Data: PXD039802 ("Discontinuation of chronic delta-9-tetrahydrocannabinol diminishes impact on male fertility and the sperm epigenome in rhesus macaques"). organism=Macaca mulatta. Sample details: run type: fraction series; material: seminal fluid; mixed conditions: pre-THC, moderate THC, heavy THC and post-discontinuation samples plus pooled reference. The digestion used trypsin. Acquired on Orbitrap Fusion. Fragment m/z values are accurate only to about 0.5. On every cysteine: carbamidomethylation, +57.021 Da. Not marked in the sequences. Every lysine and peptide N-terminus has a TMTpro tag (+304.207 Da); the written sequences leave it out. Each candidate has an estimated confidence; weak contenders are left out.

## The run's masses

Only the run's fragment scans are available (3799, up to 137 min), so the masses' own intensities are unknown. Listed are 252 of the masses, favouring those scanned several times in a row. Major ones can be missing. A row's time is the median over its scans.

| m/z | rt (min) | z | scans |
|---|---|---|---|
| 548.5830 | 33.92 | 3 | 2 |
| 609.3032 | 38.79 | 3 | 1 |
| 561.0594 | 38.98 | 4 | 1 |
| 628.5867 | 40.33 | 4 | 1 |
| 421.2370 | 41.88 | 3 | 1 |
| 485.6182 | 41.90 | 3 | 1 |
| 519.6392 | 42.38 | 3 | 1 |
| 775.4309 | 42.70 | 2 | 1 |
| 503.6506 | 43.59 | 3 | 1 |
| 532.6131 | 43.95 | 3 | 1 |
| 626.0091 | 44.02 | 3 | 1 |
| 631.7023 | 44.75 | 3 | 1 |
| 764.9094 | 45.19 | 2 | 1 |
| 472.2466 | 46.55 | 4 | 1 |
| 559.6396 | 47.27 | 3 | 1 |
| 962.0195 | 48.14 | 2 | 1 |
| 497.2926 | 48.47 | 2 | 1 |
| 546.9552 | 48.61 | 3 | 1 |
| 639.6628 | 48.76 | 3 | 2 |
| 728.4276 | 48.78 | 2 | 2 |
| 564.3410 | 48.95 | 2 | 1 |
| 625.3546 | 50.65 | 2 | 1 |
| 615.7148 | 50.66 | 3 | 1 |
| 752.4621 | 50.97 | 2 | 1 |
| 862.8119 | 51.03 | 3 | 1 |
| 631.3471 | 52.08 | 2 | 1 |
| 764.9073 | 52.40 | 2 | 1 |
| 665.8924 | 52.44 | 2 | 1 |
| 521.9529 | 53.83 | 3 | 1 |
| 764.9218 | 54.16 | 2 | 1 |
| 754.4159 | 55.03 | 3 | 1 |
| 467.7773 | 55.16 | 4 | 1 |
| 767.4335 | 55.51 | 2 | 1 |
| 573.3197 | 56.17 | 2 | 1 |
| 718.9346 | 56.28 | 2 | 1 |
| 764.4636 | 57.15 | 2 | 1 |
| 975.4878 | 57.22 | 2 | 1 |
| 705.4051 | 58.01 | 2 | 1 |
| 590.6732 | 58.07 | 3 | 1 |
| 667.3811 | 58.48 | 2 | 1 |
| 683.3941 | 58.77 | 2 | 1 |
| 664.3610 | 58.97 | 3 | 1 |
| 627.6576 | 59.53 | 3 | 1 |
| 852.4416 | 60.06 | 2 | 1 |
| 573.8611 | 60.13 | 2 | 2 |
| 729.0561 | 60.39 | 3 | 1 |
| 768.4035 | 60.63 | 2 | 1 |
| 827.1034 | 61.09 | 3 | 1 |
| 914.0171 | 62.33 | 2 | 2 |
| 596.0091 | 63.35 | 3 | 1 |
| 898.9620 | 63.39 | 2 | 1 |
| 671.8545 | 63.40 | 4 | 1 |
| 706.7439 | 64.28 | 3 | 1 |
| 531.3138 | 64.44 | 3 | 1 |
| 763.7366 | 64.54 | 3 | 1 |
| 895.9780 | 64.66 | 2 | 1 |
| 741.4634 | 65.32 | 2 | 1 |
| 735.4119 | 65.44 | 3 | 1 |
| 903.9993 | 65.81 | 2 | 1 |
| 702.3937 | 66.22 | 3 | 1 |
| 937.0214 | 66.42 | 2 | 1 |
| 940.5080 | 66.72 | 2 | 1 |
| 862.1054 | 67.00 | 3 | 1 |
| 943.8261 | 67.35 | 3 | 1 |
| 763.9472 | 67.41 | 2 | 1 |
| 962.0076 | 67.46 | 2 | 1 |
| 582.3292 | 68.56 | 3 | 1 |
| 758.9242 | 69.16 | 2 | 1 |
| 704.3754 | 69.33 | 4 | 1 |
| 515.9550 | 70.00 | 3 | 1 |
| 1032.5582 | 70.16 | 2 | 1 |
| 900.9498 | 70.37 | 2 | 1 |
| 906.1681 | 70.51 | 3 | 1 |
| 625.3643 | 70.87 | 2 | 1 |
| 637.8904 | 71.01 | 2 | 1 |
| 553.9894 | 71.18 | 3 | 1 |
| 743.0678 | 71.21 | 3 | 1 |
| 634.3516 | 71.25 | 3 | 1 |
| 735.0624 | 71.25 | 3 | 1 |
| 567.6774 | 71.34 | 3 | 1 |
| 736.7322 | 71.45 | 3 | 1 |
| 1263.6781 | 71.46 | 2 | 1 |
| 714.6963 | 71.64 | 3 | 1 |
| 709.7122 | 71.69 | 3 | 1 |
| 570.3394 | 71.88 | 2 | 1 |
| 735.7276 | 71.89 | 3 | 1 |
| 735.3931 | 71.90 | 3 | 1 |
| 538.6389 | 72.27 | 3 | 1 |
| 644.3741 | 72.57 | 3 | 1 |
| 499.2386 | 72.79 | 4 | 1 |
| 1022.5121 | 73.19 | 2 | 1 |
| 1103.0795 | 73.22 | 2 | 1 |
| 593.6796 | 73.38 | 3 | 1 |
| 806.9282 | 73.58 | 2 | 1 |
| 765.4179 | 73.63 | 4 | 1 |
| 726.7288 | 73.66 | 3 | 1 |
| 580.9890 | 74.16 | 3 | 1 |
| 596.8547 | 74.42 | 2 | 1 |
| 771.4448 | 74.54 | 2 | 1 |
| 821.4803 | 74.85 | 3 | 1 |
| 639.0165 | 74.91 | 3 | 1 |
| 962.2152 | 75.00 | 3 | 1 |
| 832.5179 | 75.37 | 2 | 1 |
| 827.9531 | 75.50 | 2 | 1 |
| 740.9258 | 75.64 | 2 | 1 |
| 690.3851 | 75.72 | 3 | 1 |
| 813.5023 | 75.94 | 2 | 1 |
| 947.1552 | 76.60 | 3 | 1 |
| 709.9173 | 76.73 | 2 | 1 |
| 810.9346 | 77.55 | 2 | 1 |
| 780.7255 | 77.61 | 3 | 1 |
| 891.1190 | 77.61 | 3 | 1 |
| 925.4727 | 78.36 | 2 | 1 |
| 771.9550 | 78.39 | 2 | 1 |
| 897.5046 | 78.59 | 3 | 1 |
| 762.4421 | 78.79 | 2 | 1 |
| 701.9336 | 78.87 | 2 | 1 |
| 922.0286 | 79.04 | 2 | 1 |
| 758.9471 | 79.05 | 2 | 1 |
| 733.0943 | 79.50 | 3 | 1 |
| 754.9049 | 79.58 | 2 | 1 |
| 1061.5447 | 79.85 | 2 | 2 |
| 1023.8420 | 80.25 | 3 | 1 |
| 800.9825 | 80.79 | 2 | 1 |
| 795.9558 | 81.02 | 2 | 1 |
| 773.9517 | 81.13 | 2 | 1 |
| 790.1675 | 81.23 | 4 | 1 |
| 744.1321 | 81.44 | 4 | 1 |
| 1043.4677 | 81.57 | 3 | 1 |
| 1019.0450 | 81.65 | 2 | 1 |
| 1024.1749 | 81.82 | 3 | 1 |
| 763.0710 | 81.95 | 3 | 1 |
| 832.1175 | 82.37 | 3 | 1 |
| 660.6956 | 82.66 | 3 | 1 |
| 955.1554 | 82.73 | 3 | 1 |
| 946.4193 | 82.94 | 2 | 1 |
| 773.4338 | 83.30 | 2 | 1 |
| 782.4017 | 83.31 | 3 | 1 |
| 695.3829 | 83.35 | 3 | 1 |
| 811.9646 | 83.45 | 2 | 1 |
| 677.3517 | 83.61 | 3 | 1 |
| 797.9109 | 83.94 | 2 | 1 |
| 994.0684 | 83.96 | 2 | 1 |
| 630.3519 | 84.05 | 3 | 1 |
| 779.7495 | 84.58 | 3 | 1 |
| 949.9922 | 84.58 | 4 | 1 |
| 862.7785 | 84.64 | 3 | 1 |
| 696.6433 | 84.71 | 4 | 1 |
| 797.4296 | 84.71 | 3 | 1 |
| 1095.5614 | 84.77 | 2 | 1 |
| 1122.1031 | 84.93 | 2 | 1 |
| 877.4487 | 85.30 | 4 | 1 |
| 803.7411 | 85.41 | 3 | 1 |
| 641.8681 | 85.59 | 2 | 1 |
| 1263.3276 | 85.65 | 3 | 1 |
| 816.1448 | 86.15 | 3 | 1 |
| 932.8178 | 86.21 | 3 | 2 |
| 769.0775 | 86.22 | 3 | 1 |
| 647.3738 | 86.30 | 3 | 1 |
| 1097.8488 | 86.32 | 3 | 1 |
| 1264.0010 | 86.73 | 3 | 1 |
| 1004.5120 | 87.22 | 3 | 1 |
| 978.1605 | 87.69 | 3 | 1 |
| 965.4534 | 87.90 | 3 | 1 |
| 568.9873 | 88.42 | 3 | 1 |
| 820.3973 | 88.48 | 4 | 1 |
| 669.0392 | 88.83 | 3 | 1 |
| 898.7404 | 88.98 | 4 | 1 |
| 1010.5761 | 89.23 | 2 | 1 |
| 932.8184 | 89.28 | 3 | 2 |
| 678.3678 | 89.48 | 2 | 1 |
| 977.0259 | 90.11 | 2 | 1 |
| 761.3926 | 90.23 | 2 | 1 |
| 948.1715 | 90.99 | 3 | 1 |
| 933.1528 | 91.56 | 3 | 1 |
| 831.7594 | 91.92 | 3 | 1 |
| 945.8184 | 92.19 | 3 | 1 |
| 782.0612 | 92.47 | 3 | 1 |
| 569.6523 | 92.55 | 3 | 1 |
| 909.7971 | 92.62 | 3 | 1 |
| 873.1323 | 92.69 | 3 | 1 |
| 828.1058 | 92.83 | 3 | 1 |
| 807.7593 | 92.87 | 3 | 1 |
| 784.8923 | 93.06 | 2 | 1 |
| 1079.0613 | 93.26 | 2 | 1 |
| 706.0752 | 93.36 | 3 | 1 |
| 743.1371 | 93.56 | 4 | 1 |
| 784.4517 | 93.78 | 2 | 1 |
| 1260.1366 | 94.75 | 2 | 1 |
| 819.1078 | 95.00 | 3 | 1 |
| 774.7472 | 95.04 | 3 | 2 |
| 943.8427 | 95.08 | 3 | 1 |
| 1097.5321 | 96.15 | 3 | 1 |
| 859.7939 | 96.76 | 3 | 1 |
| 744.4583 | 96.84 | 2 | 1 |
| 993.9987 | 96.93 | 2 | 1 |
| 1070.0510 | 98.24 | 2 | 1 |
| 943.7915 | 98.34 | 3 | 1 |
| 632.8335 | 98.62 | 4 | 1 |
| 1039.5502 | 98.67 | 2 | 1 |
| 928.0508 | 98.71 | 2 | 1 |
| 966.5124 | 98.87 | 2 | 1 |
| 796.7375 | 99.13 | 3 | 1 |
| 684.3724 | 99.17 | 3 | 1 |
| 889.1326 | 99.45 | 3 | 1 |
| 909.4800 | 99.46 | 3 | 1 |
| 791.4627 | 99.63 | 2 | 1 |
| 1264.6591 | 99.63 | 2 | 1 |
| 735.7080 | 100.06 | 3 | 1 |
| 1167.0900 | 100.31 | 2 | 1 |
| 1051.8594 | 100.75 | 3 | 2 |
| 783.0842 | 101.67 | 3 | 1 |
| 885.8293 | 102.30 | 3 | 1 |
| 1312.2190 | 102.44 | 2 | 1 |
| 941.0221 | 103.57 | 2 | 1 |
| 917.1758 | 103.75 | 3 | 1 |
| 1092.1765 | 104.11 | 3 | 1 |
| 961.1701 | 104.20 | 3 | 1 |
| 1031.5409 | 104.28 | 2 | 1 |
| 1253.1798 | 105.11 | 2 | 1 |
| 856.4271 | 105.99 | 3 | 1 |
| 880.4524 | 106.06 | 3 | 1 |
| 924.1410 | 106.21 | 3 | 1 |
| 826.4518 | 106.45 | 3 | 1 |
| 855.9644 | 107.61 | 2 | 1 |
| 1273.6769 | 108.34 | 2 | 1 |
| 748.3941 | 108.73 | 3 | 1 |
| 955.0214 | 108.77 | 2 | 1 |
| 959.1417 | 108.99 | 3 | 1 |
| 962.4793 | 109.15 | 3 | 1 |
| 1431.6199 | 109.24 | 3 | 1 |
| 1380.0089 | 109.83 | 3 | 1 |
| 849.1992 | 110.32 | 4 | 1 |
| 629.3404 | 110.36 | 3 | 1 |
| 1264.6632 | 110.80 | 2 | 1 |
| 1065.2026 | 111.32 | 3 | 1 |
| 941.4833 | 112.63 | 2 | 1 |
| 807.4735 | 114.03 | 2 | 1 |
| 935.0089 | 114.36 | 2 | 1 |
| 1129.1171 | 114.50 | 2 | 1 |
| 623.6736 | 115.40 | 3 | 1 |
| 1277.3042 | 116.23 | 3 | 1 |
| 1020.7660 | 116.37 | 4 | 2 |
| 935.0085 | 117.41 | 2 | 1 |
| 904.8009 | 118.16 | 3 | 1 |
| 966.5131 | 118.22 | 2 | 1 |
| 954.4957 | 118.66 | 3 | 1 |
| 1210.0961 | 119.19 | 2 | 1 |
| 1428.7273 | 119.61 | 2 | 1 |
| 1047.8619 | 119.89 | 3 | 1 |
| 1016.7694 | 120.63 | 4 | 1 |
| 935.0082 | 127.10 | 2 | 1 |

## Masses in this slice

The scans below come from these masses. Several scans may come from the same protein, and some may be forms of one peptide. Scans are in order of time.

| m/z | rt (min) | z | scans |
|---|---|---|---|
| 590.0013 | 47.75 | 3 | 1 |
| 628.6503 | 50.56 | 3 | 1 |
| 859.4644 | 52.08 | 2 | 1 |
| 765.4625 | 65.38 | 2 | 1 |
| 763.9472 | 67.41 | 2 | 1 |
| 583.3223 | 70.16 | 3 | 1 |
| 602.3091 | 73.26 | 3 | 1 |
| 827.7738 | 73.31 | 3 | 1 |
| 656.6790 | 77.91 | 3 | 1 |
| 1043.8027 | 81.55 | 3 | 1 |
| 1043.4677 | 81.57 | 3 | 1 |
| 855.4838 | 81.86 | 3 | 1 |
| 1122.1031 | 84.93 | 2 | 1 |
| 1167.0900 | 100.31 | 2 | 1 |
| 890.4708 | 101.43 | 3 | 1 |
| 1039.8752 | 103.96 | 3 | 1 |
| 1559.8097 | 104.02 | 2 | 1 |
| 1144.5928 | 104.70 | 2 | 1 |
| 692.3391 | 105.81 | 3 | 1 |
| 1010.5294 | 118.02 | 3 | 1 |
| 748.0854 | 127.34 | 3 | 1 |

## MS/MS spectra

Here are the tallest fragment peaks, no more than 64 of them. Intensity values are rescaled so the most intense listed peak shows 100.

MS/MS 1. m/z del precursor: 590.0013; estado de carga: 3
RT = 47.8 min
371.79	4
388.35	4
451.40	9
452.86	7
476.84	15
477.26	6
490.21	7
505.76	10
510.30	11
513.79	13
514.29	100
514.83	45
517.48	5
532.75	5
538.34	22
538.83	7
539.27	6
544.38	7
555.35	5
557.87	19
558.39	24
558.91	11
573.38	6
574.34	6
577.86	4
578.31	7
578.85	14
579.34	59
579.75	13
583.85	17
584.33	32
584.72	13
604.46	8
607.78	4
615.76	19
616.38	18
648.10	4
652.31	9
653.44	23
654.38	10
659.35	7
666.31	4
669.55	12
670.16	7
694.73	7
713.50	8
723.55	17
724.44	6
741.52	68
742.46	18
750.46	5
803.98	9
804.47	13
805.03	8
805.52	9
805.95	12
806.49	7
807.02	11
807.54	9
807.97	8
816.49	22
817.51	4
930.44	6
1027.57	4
Matched peaks:
514.29,y6++
741.52,b4
584.33,parent-H2O+++
558.39,b7++
653.44,y3
816.49,y4
538.34,y2
615.76,b8++
742.46,b4 isotope
723.55,b4-H2O
476.84,b6++
654.38,y3 isotope
451.40,y1
713.50,a4
604.46,b3
659.35,b9++
724.44,b4-H2O isotope
930.44,y5
517.48,b2
817.51,y4 isotope
1027.57,y6
Leading candidate: VISHPNYDSK
Match confidence: almost certain
From: Transmembrane protease serine 2 (TMPRSS2, A0A5F7ZUD4)

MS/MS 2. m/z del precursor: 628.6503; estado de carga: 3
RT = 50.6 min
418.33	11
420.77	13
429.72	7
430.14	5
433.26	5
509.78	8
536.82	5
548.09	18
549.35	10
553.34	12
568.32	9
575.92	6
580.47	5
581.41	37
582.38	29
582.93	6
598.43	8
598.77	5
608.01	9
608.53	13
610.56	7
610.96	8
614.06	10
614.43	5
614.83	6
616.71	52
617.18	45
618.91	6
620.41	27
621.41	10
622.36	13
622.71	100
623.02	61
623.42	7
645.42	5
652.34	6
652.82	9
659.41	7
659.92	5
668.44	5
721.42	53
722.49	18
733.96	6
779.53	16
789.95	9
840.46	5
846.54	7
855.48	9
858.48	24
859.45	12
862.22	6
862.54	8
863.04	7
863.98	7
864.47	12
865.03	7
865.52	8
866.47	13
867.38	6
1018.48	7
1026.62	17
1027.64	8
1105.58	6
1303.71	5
Matched peaks:
622.71,parent-H2O+++
721.42,y6
581.41,b2
620.41,y5
858.48,y7
722.49,y6 isotope
1026.62,b6
779.53,b4
420.77,y7-H2O++
866.47,b5
859.45,y7 isotope
553.34,y9++ or a2
418.33,b1
549.35,y4
621.41,y5 isotope
789.95,b11-H2O++
855.48,b12++
509.78,y8++
1027.64,b6 isotope
659.41,b9-H2O++
846.54,b12-H2O++
1018.48,y8
733.96,y12++
1105.58,y9
652.34,y11++
867.38,b5 isotope
1303.71,y11
840.46,y7-H2O
668.44,b9++
Leading candidate: LYPTSCHTACTLR
Match confidence: almost certain
From: Lactadherin isoform a (MFGE8, G7MYS0)

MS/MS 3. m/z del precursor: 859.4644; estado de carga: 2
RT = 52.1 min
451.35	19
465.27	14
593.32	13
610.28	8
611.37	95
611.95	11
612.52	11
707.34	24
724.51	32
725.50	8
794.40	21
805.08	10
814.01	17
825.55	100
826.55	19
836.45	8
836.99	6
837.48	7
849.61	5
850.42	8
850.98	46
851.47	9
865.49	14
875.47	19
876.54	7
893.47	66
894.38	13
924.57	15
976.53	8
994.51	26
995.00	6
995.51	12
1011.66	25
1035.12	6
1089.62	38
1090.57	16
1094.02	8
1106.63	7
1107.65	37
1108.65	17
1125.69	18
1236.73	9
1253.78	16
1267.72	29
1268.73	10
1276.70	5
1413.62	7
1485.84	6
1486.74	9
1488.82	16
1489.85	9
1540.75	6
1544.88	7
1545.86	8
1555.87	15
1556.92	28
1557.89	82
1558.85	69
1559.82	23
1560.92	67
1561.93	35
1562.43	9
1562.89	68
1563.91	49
Matched peaks:
825.55,y4
611.37,y2
893.47,b5
1089.62,b7-H2O
1107.65,b7
724.51,y3
1267.72,b8
994.51,b6
1011.66,y6
707.34,b3
794.40,b4
875.47,b5-H2O
826.55,y4 isotope
451.35,y1
1125.69,y7
1253.78,y8
924.57,y5
465.27,b1
865.49,a5
593.32,b2
894.38,b5 isotope
1268.73,b8 isotope
1236.73,y8-NH3
976.53,b6-H2O
850.42,parent-H2O++
725.50,y3 isotope
Leading candidate: CQNSVTICK
Match confidence: almost certain
From: Thrombospondin-1 (THBS1, F6WIY2)

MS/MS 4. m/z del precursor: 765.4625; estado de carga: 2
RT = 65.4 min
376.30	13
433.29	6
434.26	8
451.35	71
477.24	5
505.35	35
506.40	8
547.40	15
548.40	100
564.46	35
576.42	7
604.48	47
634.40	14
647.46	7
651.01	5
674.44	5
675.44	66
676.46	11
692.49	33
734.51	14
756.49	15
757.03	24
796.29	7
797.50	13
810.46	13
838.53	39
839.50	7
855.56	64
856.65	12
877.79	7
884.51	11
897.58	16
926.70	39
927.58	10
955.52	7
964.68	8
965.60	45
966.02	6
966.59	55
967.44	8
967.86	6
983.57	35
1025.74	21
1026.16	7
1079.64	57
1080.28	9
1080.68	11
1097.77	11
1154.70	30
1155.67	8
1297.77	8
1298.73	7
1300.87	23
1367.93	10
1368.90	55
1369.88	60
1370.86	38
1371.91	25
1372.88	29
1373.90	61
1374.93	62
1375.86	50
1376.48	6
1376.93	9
Matched peaks:
451.35,y1
675.44,b4
855.56,y4
1079.64,b7
966.59,b6
604.48,b3
838.53,b5
926.70,y5
564.46,y2
505.35,b2
692.49,y3
1154.70,y7
1025.74,y6
756.49,parent-H2O++
547.40,y2-NH3
376.30,b1
856.65,y4 isotope
676.46,b4 isotope
927.58,y5 isotope
967.44,b6 isotope
1155.67,y7 isotope
434.26,y1-NH3
506.40,b2 isotope
647.46,a4
576.42,a3
839.50,b5 isotope
433.29,y1-H2O
674.44,y3-H2O
477.24,a2
Leading candidate: AEVAYQIK
Match confidence: almost certain
From: Beta-mannosidase (MANBA, A0A1D5QDB9)

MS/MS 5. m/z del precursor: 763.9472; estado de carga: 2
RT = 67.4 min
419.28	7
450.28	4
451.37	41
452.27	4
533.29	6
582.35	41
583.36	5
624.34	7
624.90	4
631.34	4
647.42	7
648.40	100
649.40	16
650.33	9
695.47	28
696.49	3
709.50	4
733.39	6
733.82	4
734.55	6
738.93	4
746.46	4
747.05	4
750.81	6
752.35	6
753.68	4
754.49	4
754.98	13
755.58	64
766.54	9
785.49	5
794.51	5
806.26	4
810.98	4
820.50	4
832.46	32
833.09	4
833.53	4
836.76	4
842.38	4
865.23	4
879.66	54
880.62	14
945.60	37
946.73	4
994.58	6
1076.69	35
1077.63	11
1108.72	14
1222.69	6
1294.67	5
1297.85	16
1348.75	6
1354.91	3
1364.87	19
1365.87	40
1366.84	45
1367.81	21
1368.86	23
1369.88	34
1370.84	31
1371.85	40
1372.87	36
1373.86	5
Matched peaks:
648.40,b3
879.66,y5
582.35,y2
451.37,y1
945.60,b6
1076.69,b7
832.46,b5
695.47,y3
649.40,b3 isotope
1108.72,y7
880.62,y5 isotope
754.98,parent-H2O++
1077.63,b7 isotope
766.54,y4
419.28,b1
994.58,y6
533.29,b2
583.36,y2 isotope
631.34,b3-NH3
452.27,y1 isotope
946.73,b6 isotope
696.49,y3 isotope
Leading candidate: NNDIALMK
Match confidence: almost certain
From: Transmembrane protease serine 2 (TMPRSS2, A0A5F7ZUD4)

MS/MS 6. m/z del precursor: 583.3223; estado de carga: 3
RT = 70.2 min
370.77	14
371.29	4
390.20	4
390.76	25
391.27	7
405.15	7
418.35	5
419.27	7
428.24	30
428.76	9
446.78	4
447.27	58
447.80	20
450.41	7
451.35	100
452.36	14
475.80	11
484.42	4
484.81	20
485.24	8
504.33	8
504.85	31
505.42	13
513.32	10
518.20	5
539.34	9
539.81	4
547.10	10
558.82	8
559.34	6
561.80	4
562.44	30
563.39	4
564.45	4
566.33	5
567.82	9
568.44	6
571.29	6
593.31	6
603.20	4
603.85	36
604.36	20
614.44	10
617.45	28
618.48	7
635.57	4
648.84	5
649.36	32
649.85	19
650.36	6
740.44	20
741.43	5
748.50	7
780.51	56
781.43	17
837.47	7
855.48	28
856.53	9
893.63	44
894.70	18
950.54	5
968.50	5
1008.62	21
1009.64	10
Matched peaks:
451.35,y1
447.27,b5++
780.51,b4
893.63,b5
649.36,b8++
504.85,b6++
562.44,y2-H2O
428.24,y4++
855.48,y4
617.45,b3
390.76,b4++
1008.62,b6
484.81,y5++
740.44,y3
894.70,b5 isotope
781.43,b4 isotope
452.36,y1 isotope
370.77,y3++
475.80,y5-H2O++
1009.64,b6 isotope
856.53,y4 isotope
504.33,b2
837.47,y4-H2O
618.48,b3 isotope
741.43,y3 isotope
566.33,y6++
950.54,y5-H2O
968.50,y5
Leading candidate: AQLYIDCEK
Match confidence: almost certain
From: Thrombospondin-1 (THBS1, F6WIY2)

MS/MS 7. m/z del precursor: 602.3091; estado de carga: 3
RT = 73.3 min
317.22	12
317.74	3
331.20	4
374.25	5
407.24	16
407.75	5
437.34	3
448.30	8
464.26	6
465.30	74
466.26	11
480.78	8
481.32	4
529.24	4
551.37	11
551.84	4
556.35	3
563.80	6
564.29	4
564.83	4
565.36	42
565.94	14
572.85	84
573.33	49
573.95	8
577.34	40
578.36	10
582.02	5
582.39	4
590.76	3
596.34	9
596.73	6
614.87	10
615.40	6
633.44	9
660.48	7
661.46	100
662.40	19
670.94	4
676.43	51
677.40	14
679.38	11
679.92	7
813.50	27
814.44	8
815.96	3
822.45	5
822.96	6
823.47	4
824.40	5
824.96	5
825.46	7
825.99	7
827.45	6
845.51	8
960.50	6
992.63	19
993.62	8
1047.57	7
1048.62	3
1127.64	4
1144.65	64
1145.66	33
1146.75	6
Matched peaks:
661.46,b3
572.85,y9++
465.30,b1
1144.65,y9
676.43,y5
565.36,b7++
577.34,y4
1145.66,y9 isotope
813.50,y6
662.40,b3 isotope
992.63,b6
407.24,y6++
677.40,y5 isotope
317.22,y2-H2O
679.38,b9++
466.26,b1 isotope
578.36,y4 isotope
614.87,b8++
596.34,parent-H2O+++
633.44,a3
480.78,y7++
814.44,y6 isotope
448.30,y3
845.51,b5
993.62,b6 isotope
1047.57,y8
960.50,y7
1127.64,y9-NH3
1048.62,y8 isotope
815.96,b11++
437.34,a1
Leading candidate: CPVPSFHVELCR
Match confidence: almost certain
From: Iduronate 2-sulfatase (IDS, H9FTX2)

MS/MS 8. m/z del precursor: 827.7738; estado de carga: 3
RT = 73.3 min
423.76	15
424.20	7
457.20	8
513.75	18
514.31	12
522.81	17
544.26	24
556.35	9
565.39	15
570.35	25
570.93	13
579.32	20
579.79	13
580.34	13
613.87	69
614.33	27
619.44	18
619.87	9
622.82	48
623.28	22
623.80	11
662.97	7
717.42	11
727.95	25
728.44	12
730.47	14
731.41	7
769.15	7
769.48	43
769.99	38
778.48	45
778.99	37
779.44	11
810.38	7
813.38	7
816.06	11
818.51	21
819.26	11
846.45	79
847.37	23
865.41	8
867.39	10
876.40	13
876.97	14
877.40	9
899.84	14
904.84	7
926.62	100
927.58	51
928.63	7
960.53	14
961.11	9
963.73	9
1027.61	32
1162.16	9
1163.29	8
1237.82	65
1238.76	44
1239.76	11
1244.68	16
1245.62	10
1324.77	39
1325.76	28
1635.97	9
Matched peaks:
926.62,y9
846.45,b5
1237.82,y12
927.58,y9 isotope
622.82,b9++
778.48,b12++
1238.76,y12 isotope
1324.77,y13
769.99,y15++
1027.61,y10
1325.76,y13 isotope
727.95,b11++
544.26,y5
847.37,b5 isotope
818.51,y16++ or a5
579.32,b8++
619.44,y12++
522.81,b7++
1244.68,b9
423.76,b5++
730.47,y7
960.53,b16-H2O++
876.40,b14++
570.93,y11++
514.31,y10++
717.42,b4
1245.62,b9 isotope
1635.97,y16
457.20,y4
731.41,y7 isotope
Leading candidate: MGSHEPTISPLTPVSVSPANR
Match confidence: almost certain
From: Aquaporin 7 (AQP7, A0A5F7ZBU7)

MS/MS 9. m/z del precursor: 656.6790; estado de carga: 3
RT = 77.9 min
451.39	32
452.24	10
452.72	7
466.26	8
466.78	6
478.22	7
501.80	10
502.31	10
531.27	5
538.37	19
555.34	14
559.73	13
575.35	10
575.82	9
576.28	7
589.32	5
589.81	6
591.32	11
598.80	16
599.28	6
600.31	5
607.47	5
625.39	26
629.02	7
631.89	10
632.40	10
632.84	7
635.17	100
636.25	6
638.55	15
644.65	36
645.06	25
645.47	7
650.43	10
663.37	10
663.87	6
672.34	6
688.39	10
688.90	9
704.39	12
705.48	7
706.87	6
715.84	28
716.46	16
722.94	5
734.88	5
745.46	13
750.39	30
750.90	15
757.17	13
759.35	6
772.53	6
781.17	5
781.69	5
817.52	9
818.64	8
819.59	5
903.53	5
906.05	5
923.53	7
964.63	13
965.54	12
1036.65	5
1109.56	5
Matched peaks:
451.39,y1
750.39,b11-H2O++
715.84,b10++
625.39,y3
538.37,y2
598.80,b8++
555.34,b7++
663.37,b9-H2O++
452.24,y1 isotope
923.53,b6
672.34,b9++
772.53,y4
759.35,b11++
1109.56,b7
607.47,y3-H2O
Leading candidate: VSSTEDWSFSSK
Match confidence: highly likely
From: Beta-mannosidase (MANBA, A0A1D5QDB9)

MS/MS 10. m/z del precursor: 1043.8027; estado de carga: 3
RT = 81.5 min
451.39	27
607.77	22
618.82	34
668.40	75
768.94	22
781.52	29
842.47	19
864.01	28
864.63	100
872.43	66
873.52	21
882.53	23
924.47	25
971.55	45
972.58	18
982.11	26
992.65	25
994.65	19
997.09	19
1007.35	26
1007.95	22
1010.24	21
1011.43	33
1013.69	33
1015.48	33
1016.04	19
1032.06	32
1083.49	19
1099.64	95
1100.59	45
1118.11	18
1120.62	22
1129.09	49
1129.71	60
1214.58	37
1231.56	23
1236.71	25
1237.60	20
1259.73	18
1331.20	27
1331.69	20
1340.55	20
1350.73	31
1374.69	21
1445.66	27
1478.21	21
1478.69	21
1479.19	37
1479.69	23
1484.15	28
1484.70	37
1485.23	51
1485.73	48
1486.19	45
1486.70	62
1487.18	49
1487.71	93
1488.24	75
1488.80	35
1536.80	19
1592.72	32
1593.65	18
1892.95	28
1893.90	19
Matched peaks:
1099.64,y7
668.40,y3
872.43,b4
1129.09,y16++
1100.59,y7 isotope
971.55,b5
1214.58,b7
618.82,y8++
1015.48,b13++
1592.72,b10
1350.73,y9
781.52,y4
1892.95,b12
1445.66,b9
451.39,y1
1236.71,y8
882.53,y5
607.77,b7++
768.94,y10++
873.52,b4 isotope
1374.69,b8
1237.60,y8 isotope
1893.90,b12 isotope
1536.80,y10
842.47,y11++
1593.65,b10 isotope
972.58,b5 isotope
1259.73,b18++
Leading candidate: YCEDVNECAFWNHGCTLGCK with an M+1 precursor
Match confidence: almost certain
From: Pro-epidermal growth factor (EGF, F6TFM0)

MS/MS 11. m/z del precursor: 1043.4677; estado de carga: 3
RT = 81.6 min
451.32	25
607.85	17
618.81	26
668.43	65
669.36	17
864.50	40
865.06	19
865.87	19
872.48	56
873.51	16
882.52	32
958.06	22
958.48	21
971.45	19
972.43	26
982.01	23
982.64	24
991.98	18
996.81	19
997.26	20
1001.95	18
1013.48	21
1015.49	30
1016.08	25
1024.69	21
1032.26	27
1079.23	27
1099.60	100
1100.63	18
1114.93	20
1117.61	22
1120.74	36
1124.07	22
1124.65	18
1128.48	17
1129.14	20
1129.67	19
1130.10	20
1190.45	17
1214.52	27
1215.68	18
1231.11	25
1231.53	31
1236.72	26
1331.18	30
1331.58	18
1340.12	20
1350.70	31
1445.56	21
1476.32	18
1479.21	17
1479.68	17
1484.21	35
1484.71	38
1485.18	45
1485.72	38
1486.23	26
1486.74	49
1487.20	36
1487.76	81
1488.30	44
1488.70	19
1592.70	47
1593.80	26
Matched peaks:
1099.60,y7
668.43,y3
872.48,b4
1592.70,b10
864.50,y5-H2O
882.52,y5
1350.70,y9
1015.49,b13++
1214.52,b7
1593.80,b10 isotope
1236.72,y8
618.81,y8++
1231.11,b17++
451.32,y1
958.06,y13++
1124.07,b15++
1013.48,y14-H2O++
1445.56,b9
1129.14,y16++
971.45,b5
1100.63,y7 isotope
1215.68,b7 isotope
669.36,y3 isotope
873.51,b4 isotope
Leading candidate: YCEDVNECAFWNHGCTLGCK
Match confidence: almost certain
From: Pro-epidermal growth factor (EGF, F6TFM0)

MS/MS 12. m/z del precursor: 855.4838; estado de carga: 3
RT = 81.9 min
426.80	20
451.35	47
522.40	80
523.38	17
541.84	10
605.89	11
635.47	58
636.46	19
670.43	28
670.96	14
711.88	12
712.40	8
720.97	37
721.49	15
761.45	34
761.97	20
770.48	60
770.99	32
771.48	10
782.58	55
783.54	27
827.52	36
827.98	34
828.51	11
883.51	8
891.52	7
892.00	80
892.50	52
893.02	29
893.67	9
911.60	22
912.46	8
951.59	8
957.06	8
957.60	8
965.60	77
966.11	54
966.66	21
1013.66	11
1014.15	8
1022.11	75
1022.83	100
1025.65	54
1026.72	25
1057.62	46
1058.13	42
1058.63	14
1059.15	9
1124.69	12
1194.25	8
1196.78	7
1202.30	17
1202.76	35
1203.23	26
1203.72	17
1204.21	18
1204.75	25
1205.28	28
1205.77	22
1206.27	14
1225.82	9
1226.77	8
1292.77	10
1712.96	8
Matched peaks:
522.40,y2
892.00,b10++
965.60,b11++
1022.11,b12++
770.48,b8++
635.47,y3
782.58,y4
1025.65,y6
451.35,y1
1057.62,b13++
720.97,b7++
827.52,b9++
761.45,b8-H2O++
670.43,b6++
783.54,y4 isotope
1026.72,y6 isotope
911.60,y5
426.80,b2++
636.46,y3 isotope
523.38,y2 isotope
711.88,b7-H2O++
1124.69,y7
605.89,b5++
541.84,b4++
1225.82,y8
1226.77,y8 isotope
1712.96,y12
912.46,y5 isotope
Leading candidate: KDTEQETVNEFLAK
Match confidence: almost certain
From: cAMP-dependent protein kinase (EGK_07759, A0A8J8XKD6)

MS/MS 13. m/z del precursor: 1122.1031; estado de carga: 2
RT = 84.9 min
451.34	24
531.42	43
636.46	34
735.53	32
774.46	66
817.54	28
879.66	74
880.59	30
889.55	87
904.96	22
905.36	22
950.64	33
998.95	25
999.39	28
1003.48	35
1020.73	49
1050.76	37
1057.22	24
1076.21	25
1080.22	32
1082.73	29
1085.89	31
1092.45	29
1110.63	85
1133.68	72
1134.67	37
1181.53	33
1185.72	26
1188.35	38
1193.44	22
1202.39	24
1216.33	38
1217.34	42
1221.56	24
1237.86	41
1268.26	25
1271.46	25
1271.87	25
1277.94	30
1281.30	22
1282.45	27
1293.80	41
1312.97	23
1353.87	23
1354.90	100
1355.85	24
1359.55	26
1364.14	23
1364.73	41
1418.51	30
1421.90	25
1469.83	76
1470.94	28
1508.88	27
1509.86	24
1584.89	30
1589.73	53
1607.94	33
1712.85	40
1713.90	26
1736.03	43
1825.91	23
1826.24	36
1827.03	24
Matched peaks:
1354.90,y10
889.55,b5
1110.63,y8
1469.83,y11
879.66,y6
1133.68,b7
774.46,b4
1020.73,b6
531.42,b2
1736.03,b13
1364.73,b9
1293.80,b8
1712.85,y13
1134.67,b7 isotope
1003.48,b6-NH3
636.46,y3
950.64,y7
1607.94,b12
735.53,y4
880.59,y6 isotope
1584.89,y12
1470.94,y11 isotope
1508.88,b11
1713.90,y13 isotope
1421.90,b10
1355.85,y10 isotope
1509.86,b11 isotope
451.34,y1
1825.91,y14
Leading candidate: LIQDDMICAGSVQGK
Match confidence: almost certain
From: Peptidase S1 domain-containing protein (A0A5F7Z7S8)

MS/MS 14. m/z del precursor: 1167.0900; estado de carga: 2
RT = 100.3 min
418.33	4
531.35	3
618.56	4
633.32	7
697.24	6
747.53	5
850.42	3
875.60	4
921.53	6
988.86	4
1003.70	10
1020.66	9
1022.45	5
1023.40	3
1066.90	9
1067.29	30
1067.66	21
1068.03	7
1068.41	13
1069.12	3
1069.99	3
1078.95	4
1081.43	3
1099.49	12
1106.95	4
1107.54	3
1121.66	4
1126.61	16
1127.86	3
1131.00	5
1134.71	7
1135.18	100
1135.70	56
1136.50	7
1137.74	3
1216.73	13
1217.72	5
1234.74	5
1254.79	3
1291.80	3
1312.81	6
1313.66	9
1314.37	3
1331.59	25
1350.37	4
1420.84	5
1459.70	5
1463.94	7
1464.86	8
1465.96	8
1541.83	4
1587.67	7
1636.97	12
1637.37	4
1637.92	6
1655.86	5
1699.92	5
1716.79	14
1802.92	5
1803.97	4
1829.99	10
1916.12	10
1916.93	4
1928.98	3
Matched peaks:
1216.73,b8-H2O
1099.49,y9
1636.97,b12
1003.70,b6-NH3
1916.12,y16
1313.66,y11
1020.66,b6
921.53,b5
697.24,y5
1802.92,y15
1234.74,b8
1420.84,b10
1655.86,y14
1541.83,y13
1121.66,b7
1803.97,y15 isotope
1916.93,y16 isotope
531.35,b2
1081.43,y9-H2O
1291.80,b9
Leading candidate: ILFNEVTIGETDNM(ox)FNR
Match confidence: almost certain
From: Beta-mannosidase (MANBA, A0A1D5QDB9)

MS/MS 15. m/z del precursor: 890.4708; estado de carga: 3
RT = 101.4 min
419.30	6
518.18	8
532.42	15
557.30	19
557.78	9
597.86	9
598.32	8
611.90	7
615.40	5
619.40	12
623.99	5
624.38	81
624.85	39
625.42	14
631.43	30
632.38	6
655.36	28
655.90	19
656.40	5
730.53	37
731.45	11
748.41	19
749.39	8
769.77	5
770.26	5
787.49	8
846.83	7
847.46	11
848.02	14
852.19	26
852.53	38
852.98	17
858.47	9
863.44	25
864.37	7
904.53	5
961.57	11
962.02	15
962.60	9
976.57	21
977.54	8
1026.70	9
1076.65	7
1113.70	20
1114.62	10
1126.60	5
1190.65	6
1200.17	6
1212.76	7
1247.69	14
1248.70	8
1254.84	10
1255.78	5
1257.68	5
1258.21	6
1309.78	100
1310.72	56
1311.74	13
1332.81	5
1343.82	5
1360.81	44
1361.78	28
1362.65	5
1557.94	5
Matched peaks:
1309.78,y11
624.38,b9++
1310.72,y11 isotope
1360.81,b10
852.53,b20+++
730.53,b4
631.43,b3
655.36,y11++
1361.78,b10 isotope
863.44,y7
976.57,y8
1113.70,y9
748.41,y6
557.30,y9++
532.42,b2 or y4
1247.69,b9
619.40,y5
847.46,b13++
961.57,b15++ or y17-H2O++
1114.62,y9 isotope
597.86,y10-H2O++
749.39,y6 isotope
977.54,y8 isotope
1248.70,b9 isotope
787.49,b5
1212.76,y10
864.37,y7 isotope
1076.65,b7
1190.65,b8
632.38,b3 isotope
1343.82,b10-NH3
Leading candidate: NIVVGCENGLPVHLDESIFRP
Match confidence: almost certain
From: Angiogenin (ANG, Q8WN63)

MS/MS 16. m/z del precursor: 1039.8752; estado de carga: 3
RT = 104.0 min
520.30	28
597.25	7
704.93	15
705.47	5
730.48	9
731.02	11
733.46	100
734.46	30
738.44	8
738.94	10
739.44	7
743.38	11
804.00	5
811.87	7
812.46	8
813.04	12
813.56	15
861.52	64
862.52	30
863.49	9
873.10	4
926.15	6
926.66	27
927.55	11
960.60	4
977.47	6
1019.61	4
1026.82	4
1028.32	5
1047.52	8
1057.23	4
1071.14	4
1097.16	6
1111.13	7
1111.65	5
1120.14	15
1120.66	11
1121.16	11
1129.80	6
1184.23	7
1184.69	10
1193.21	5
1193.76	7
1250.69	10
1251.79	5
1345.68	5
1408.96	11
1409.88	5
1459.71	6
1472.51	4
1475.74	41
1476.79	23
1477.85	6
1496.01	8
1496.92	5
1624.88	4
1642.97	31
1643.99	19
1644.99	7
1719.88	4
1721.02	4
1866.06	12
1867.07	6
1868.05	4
Matched peaks:
733.46,y6
861.52,y7
1475.74,y13
1642.97,b14
734.46,y6 isotope
862.52,y7 isotope
520.30,b3
926.66,b7
1476.79,y13 isotope
1643.99,b14 isotope
1120.14,b20-H2O++
813.56,b6
704.93,b12++
813.04,b14-H2O++
1408.96,b12
927.55,b7 isotope
1250.69,b10
1047.52,y9
1496.01,b13
738.44,y13++
811.87,y14++
1184.23,b21-H2O++
1496.92,b13 isotope
1251.79,b10 isotope
1193.21,b21++
1409.88,b12 isotope
1624.88,b14-H2O
960.60,y8
1472.51,b26++
Leading candidate: SGAPPVINPLGTSFPDDTSVQPSFQVR
Match confidence: highly likely
From: Post-GPI attachment to proteins 6 (PGAP6, F7CD90)

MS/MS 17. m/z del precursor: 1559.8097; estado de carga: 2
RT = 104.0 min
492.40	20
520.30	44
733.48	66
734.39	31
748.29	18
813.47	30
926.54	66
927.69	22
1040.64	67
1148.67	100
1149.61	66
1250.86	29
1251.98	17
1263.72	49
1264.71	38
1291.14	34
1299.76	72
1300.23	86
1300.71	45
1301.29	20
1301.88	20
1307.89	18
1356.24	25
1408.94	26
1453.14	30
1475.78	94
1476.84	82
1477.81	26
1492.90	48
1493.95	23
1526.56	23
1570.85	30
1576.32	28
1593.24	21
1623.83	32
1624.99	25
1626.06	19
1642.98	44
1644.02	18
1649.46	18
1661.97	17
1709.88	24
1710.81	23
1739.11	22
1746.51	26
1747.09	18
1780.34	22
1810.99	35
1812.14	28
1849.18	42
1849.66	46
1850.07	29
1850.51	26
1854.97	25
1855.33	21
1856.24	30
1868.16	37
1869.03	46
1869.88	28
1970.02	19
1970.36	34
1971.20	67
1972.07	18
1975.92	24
Matched peaks:
1148.67,y10
1475.78,y13
1476.84,y13 isotope
1299.76,y24++
1040.64,b8
1149.61,y10 isotope
733.48,y6
926.54,b7
1263.72,y11
1642.98,b14
520.30,b3
1264.71,y11 isotope
1810.99,y16
734.39,y6 isotope
813.47,b6
1250.86,b10
1812.14,y16 isotope
1408.94,b12
1854.97,b16
1709.88,y15
1710.81,y15 isotope
927.69,b7 isotope
492.40,a3
1970.02,b17
1307.89,b11
1644.02,b14 isotope
1251.98,b10 isotope
Leading candidate: SGAPPVINPLGTSFPDDTSVQPSFQVR with an M+1 precursor
Match confidence: more likely than not
Other candidates: SGAPPVINPLGTSFPDDTSVQ(deam)PSFQVR (less likely)
A deamidated peptide is hard to tell from a heavier isotope of the unmodified one.
From: Post-GPI attachment to proteins 6 (PGAP6, F7CD90)

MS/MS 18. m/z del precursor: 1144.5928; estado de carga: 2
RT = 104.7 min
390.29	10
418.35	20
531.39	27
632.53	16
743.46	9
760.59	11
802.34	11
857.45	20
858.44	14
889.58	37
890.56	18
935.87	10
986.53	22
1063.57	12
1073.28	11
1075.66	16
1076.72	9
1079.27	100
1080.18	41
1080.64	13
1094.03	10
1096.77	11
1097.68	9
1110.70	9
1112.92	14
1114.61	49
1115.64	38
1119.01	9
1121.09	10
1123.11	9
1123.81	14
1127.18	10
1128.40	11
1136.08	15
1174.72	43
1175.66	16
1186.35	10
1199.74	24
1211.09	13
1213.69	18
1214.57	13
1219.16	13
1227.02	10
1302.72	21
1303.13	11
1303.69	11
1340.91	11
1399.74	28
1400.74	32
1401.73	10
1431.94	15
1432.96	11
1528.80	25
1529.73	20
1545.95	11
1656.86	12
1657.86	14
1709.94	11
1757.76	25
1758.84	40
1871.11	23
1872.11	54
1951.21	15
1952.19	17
Matched peaks:
1114.61,y8
1174.72,b7
1115.64,y8 isotope
889.58,b5
1399.74,y10
531.39,b2
1757.76,y13
1528.80,y11
986.53,y7
1302.72,b8
857.45,y6
1529.73,y11 isotope
418.35,b1
1213.69,y9
890.56,b5 isotope
1952.19,b13 isotope
632.53,b3
1075.66,b6
1175.66,b7 isotope
1951.21,b13
1431.94,b9
1657.86,y12 isotope
858.44,y6 isotope
1214.57,y9 isotope
1656.86,y12
760.59,b4
1432.96,b9 isotope
1545.95,b10
390.29,a1
743.46,y5
1076.72,b6 isotope
Leading candidate: LLTQEWVQENYLEYR
Match confidence: almost certain
From: MAGE family member A4 (MAGEA4, F7GK92)

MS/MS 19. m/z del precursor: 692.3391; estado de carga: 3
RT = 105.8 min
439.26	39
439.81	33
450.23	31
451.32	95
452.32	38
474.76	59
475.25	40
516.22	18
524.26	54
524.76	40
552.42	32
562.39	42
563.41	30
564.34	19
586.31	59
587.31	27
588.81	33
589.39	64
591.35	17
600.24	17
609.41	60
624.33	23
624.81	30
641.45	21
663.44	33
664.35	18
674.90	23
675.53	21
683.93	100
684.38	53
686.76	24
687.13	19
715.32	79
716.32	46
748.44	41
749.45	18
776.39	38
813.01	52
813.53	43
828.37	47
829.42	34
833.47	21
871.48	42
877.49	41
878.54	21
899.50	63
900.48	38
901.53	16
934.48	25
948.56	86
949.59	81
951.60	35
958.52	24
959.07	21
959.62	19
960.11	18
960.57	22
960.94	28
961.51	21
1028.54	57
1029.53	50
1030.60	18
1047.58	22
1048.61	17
Matched peaks:
948.56,b5
715.32,y5
899.50,y7
586.31,y4
1028.54,y8
828.37,y6
716.32,y5 isotope
562.39,b2
877.49,b4
748.44,b3
900.48,y7 isotope
588.81,b7++
450.23,y7++
587.31,y4 isotope
624.33,b8++
1047.58,b6
878.54,b4 isotope
749.45,b3 isotope
1048.61,b6 isotope
Leading candidate: WAWEAVEALENHCR
Match confidence: almost certain
From: alpha-1,2-Mannosidase (MAN1A1, F6YY29)

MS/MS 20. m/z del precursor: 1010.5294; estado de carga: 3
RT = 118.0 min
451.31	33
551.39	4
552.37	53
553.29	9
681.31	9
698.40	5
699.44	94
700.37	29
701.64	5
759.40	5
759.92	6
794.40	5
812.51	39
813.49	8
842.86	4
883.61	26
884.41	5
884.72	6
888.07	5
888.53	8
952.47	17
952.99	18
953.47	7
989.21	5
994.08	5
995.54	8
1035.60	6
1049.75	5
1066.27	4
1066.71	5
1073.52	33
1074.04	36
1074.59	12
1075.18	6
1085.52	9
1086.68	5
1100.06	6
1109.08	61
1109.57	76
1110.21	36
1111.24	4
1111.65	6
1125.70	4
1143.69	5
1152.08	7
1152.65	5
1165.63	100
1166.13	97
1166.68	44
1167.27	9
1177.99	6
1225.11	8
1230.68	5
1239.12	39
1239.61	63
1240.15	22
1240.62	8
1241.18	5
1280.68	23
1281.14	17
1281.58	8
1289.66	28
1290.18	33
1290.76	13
Matched peaks:
1166.13,b18++
699.44,y3
1109.57,b17++
1239.61,b19++
552.37,y2
812.51,y4
451.31,y1
1290.18,b20++
1073.52,y16++
700.37,y3 isotope
883.61,y5
952.99,b14++
1281.14,b20-H2O++
553.29,y2 isotope
813.49,y4 isotope
995.54,y6-NH3
888.53,b13++
759.92,b11++
1230.68,b19-H2O++
1143.69,b8
1125.70,y7
Leading candidate: LHDVN(deam)SDGFLDEQELEALFTK
Match confidence: about even
Other candidates: LHDVNSDGFLDEQELEALFTK with an M+1 precursor (less likely)
A deamidated peptide is hard to tell from a heavier isotope of the unmodified one.
From: Nucleobindin-2 (NUCB2, H9EMB8), if the peptide is right

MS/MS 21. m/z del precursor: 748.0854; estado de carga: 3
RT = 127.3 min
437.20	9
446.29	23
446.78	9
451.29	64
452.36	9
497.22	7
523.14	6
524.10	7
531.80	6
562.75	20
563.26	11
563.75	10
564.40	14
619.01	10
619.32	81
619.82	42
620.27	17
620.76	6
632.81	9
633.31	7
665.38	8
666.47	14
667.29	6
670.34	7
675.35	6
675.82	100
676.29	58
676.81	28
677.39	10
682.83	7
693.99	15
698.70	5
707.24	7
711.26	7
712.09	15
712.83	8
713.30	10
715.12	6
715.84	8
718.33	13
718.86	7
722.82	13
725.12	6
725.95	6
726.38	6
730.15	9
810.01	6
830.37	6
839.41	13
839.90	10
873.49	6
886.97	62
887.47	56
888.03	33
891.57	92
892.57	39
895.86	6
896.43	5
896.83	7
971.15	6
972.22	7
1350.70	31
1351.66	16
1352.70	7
Matched peaks:
675.82,b9++
891.57,y5
619.32,b8++
451.29,y1
886.97,b13-H2O++
892.57,y5 isotope
1350.70,b9
446.29,y5++
562.75,b7++
1351.66,b9 isotope
564.40,y2
839.90,b12++
452.36,y1 isotope
665.38,y3
873.49,y5-H2O
725.12,y10++
895.86,b13++
Leading candidate: MEEVEAMLLPETLK with an M+1 precursor
Match confidence: highly likely
From: Serpin domain-containing protein (EGK_18506, A0A5K1UMZ5)

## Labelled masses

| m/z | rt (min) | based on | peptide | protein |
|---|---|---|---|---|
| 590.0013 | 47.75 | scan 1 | VISHPNYDSK | TMPRSS2 |
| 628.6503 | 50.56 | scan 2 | LYPTSCHTACTLR | MFGE8 |
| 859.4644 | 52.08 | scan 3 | CQNSVTICK | THBS1 |
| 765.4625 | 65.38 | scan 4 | AEVAYQIK | MANBA |
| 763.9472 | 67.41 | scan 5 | NNDIALMK | TMPRSS2 |
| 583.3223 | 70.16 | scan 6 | AQLYIDCEK | THBS1 |
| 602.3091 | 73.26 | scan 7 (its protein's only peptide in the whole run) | CPVPSFHVELCR | IDS (rests on one peptide) |
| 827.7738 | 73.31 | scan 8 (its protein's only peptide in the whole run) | MGSHEPTISPLTPVSVSPANR | AQP7 (rests on one peptide) |
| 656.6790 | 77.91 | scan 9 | VSSTEDWSFSSK | MANBA |
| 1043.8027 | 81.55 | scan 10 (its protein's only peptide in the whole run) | YCEDVNECAFWNHGCTLGCK with an M+1 precursor | EGF (rests on one peptide) |
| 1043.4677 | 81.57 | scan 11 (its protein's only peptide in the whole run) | YCEDVNECAFWNHGCTLGCK | EGF (rests on one peptide) |
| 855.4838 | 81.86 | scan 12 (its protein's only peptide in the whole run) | KDTEQETVNEFLAK | cAMP-dependent protein kinase (A0A8J8XKD6) (rests on one peptide) |
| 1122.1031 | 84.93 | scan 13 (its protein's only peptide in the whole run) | LIQDDMICAGSVQGK | Peptidase S1 domain-containing protein (A0A5F7Z7S8) (rests on one peptide) |
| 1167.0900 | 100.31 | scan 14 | ILFNEVTIGETDNM(ox)FNR | MANBA |
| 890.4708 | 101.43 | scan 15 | NIVVGCENGLPVHLDESIFRP | ANG |
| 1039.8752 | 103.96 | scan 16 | SGAPPVINPLGTSFPDDTSVQPSFQVR | PGAP6 |
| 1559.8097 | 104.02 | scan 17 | SGAPPVINPLGTSFPDDTSVQPSFQVR with an M+1 precursor (uncertain) | PGAP6 |
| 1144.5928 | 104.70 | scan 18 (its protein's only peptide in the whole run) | LLTQEWVQENYLEYR | MAGEA4 (rests on one peptide) |
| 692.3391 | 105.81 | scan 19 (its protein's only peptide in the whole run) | WAWEAVEALENHCR | MAN1A1 (rests on one peptide) |
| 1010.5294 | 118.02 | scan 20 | LHDVN(deam)SDGFLDEQELEALFTK (only a guess) | NUCB2, if the peptide is right |
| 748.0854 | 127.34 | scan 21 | MEEVEAMLLPETLK with an M+1 precursor | Serpin domain-containing protein (A0A5K1UMZ5) |

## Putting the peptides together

- Scans 1 and 5: 2 peptides of Transmembrane protease serine 2 (TMPRSS2, A0A5F7ZUD4). These scans cover residues 364-373 and 376-383 of its 529 residues.
- Scans 3 and 6: 2 peptides of Thrombospondin-1 (THBS1, F6WIY2). These scans cover residues 165-173 and 341-349 of its 1170 residues.
- Scans 4, 9 and 14: 3 peptides of Beta-mannosidase (MANBA, A0A1D5QDB9). These scans cover residues 109-125, 434-441 and 569-580 of its 919 residues.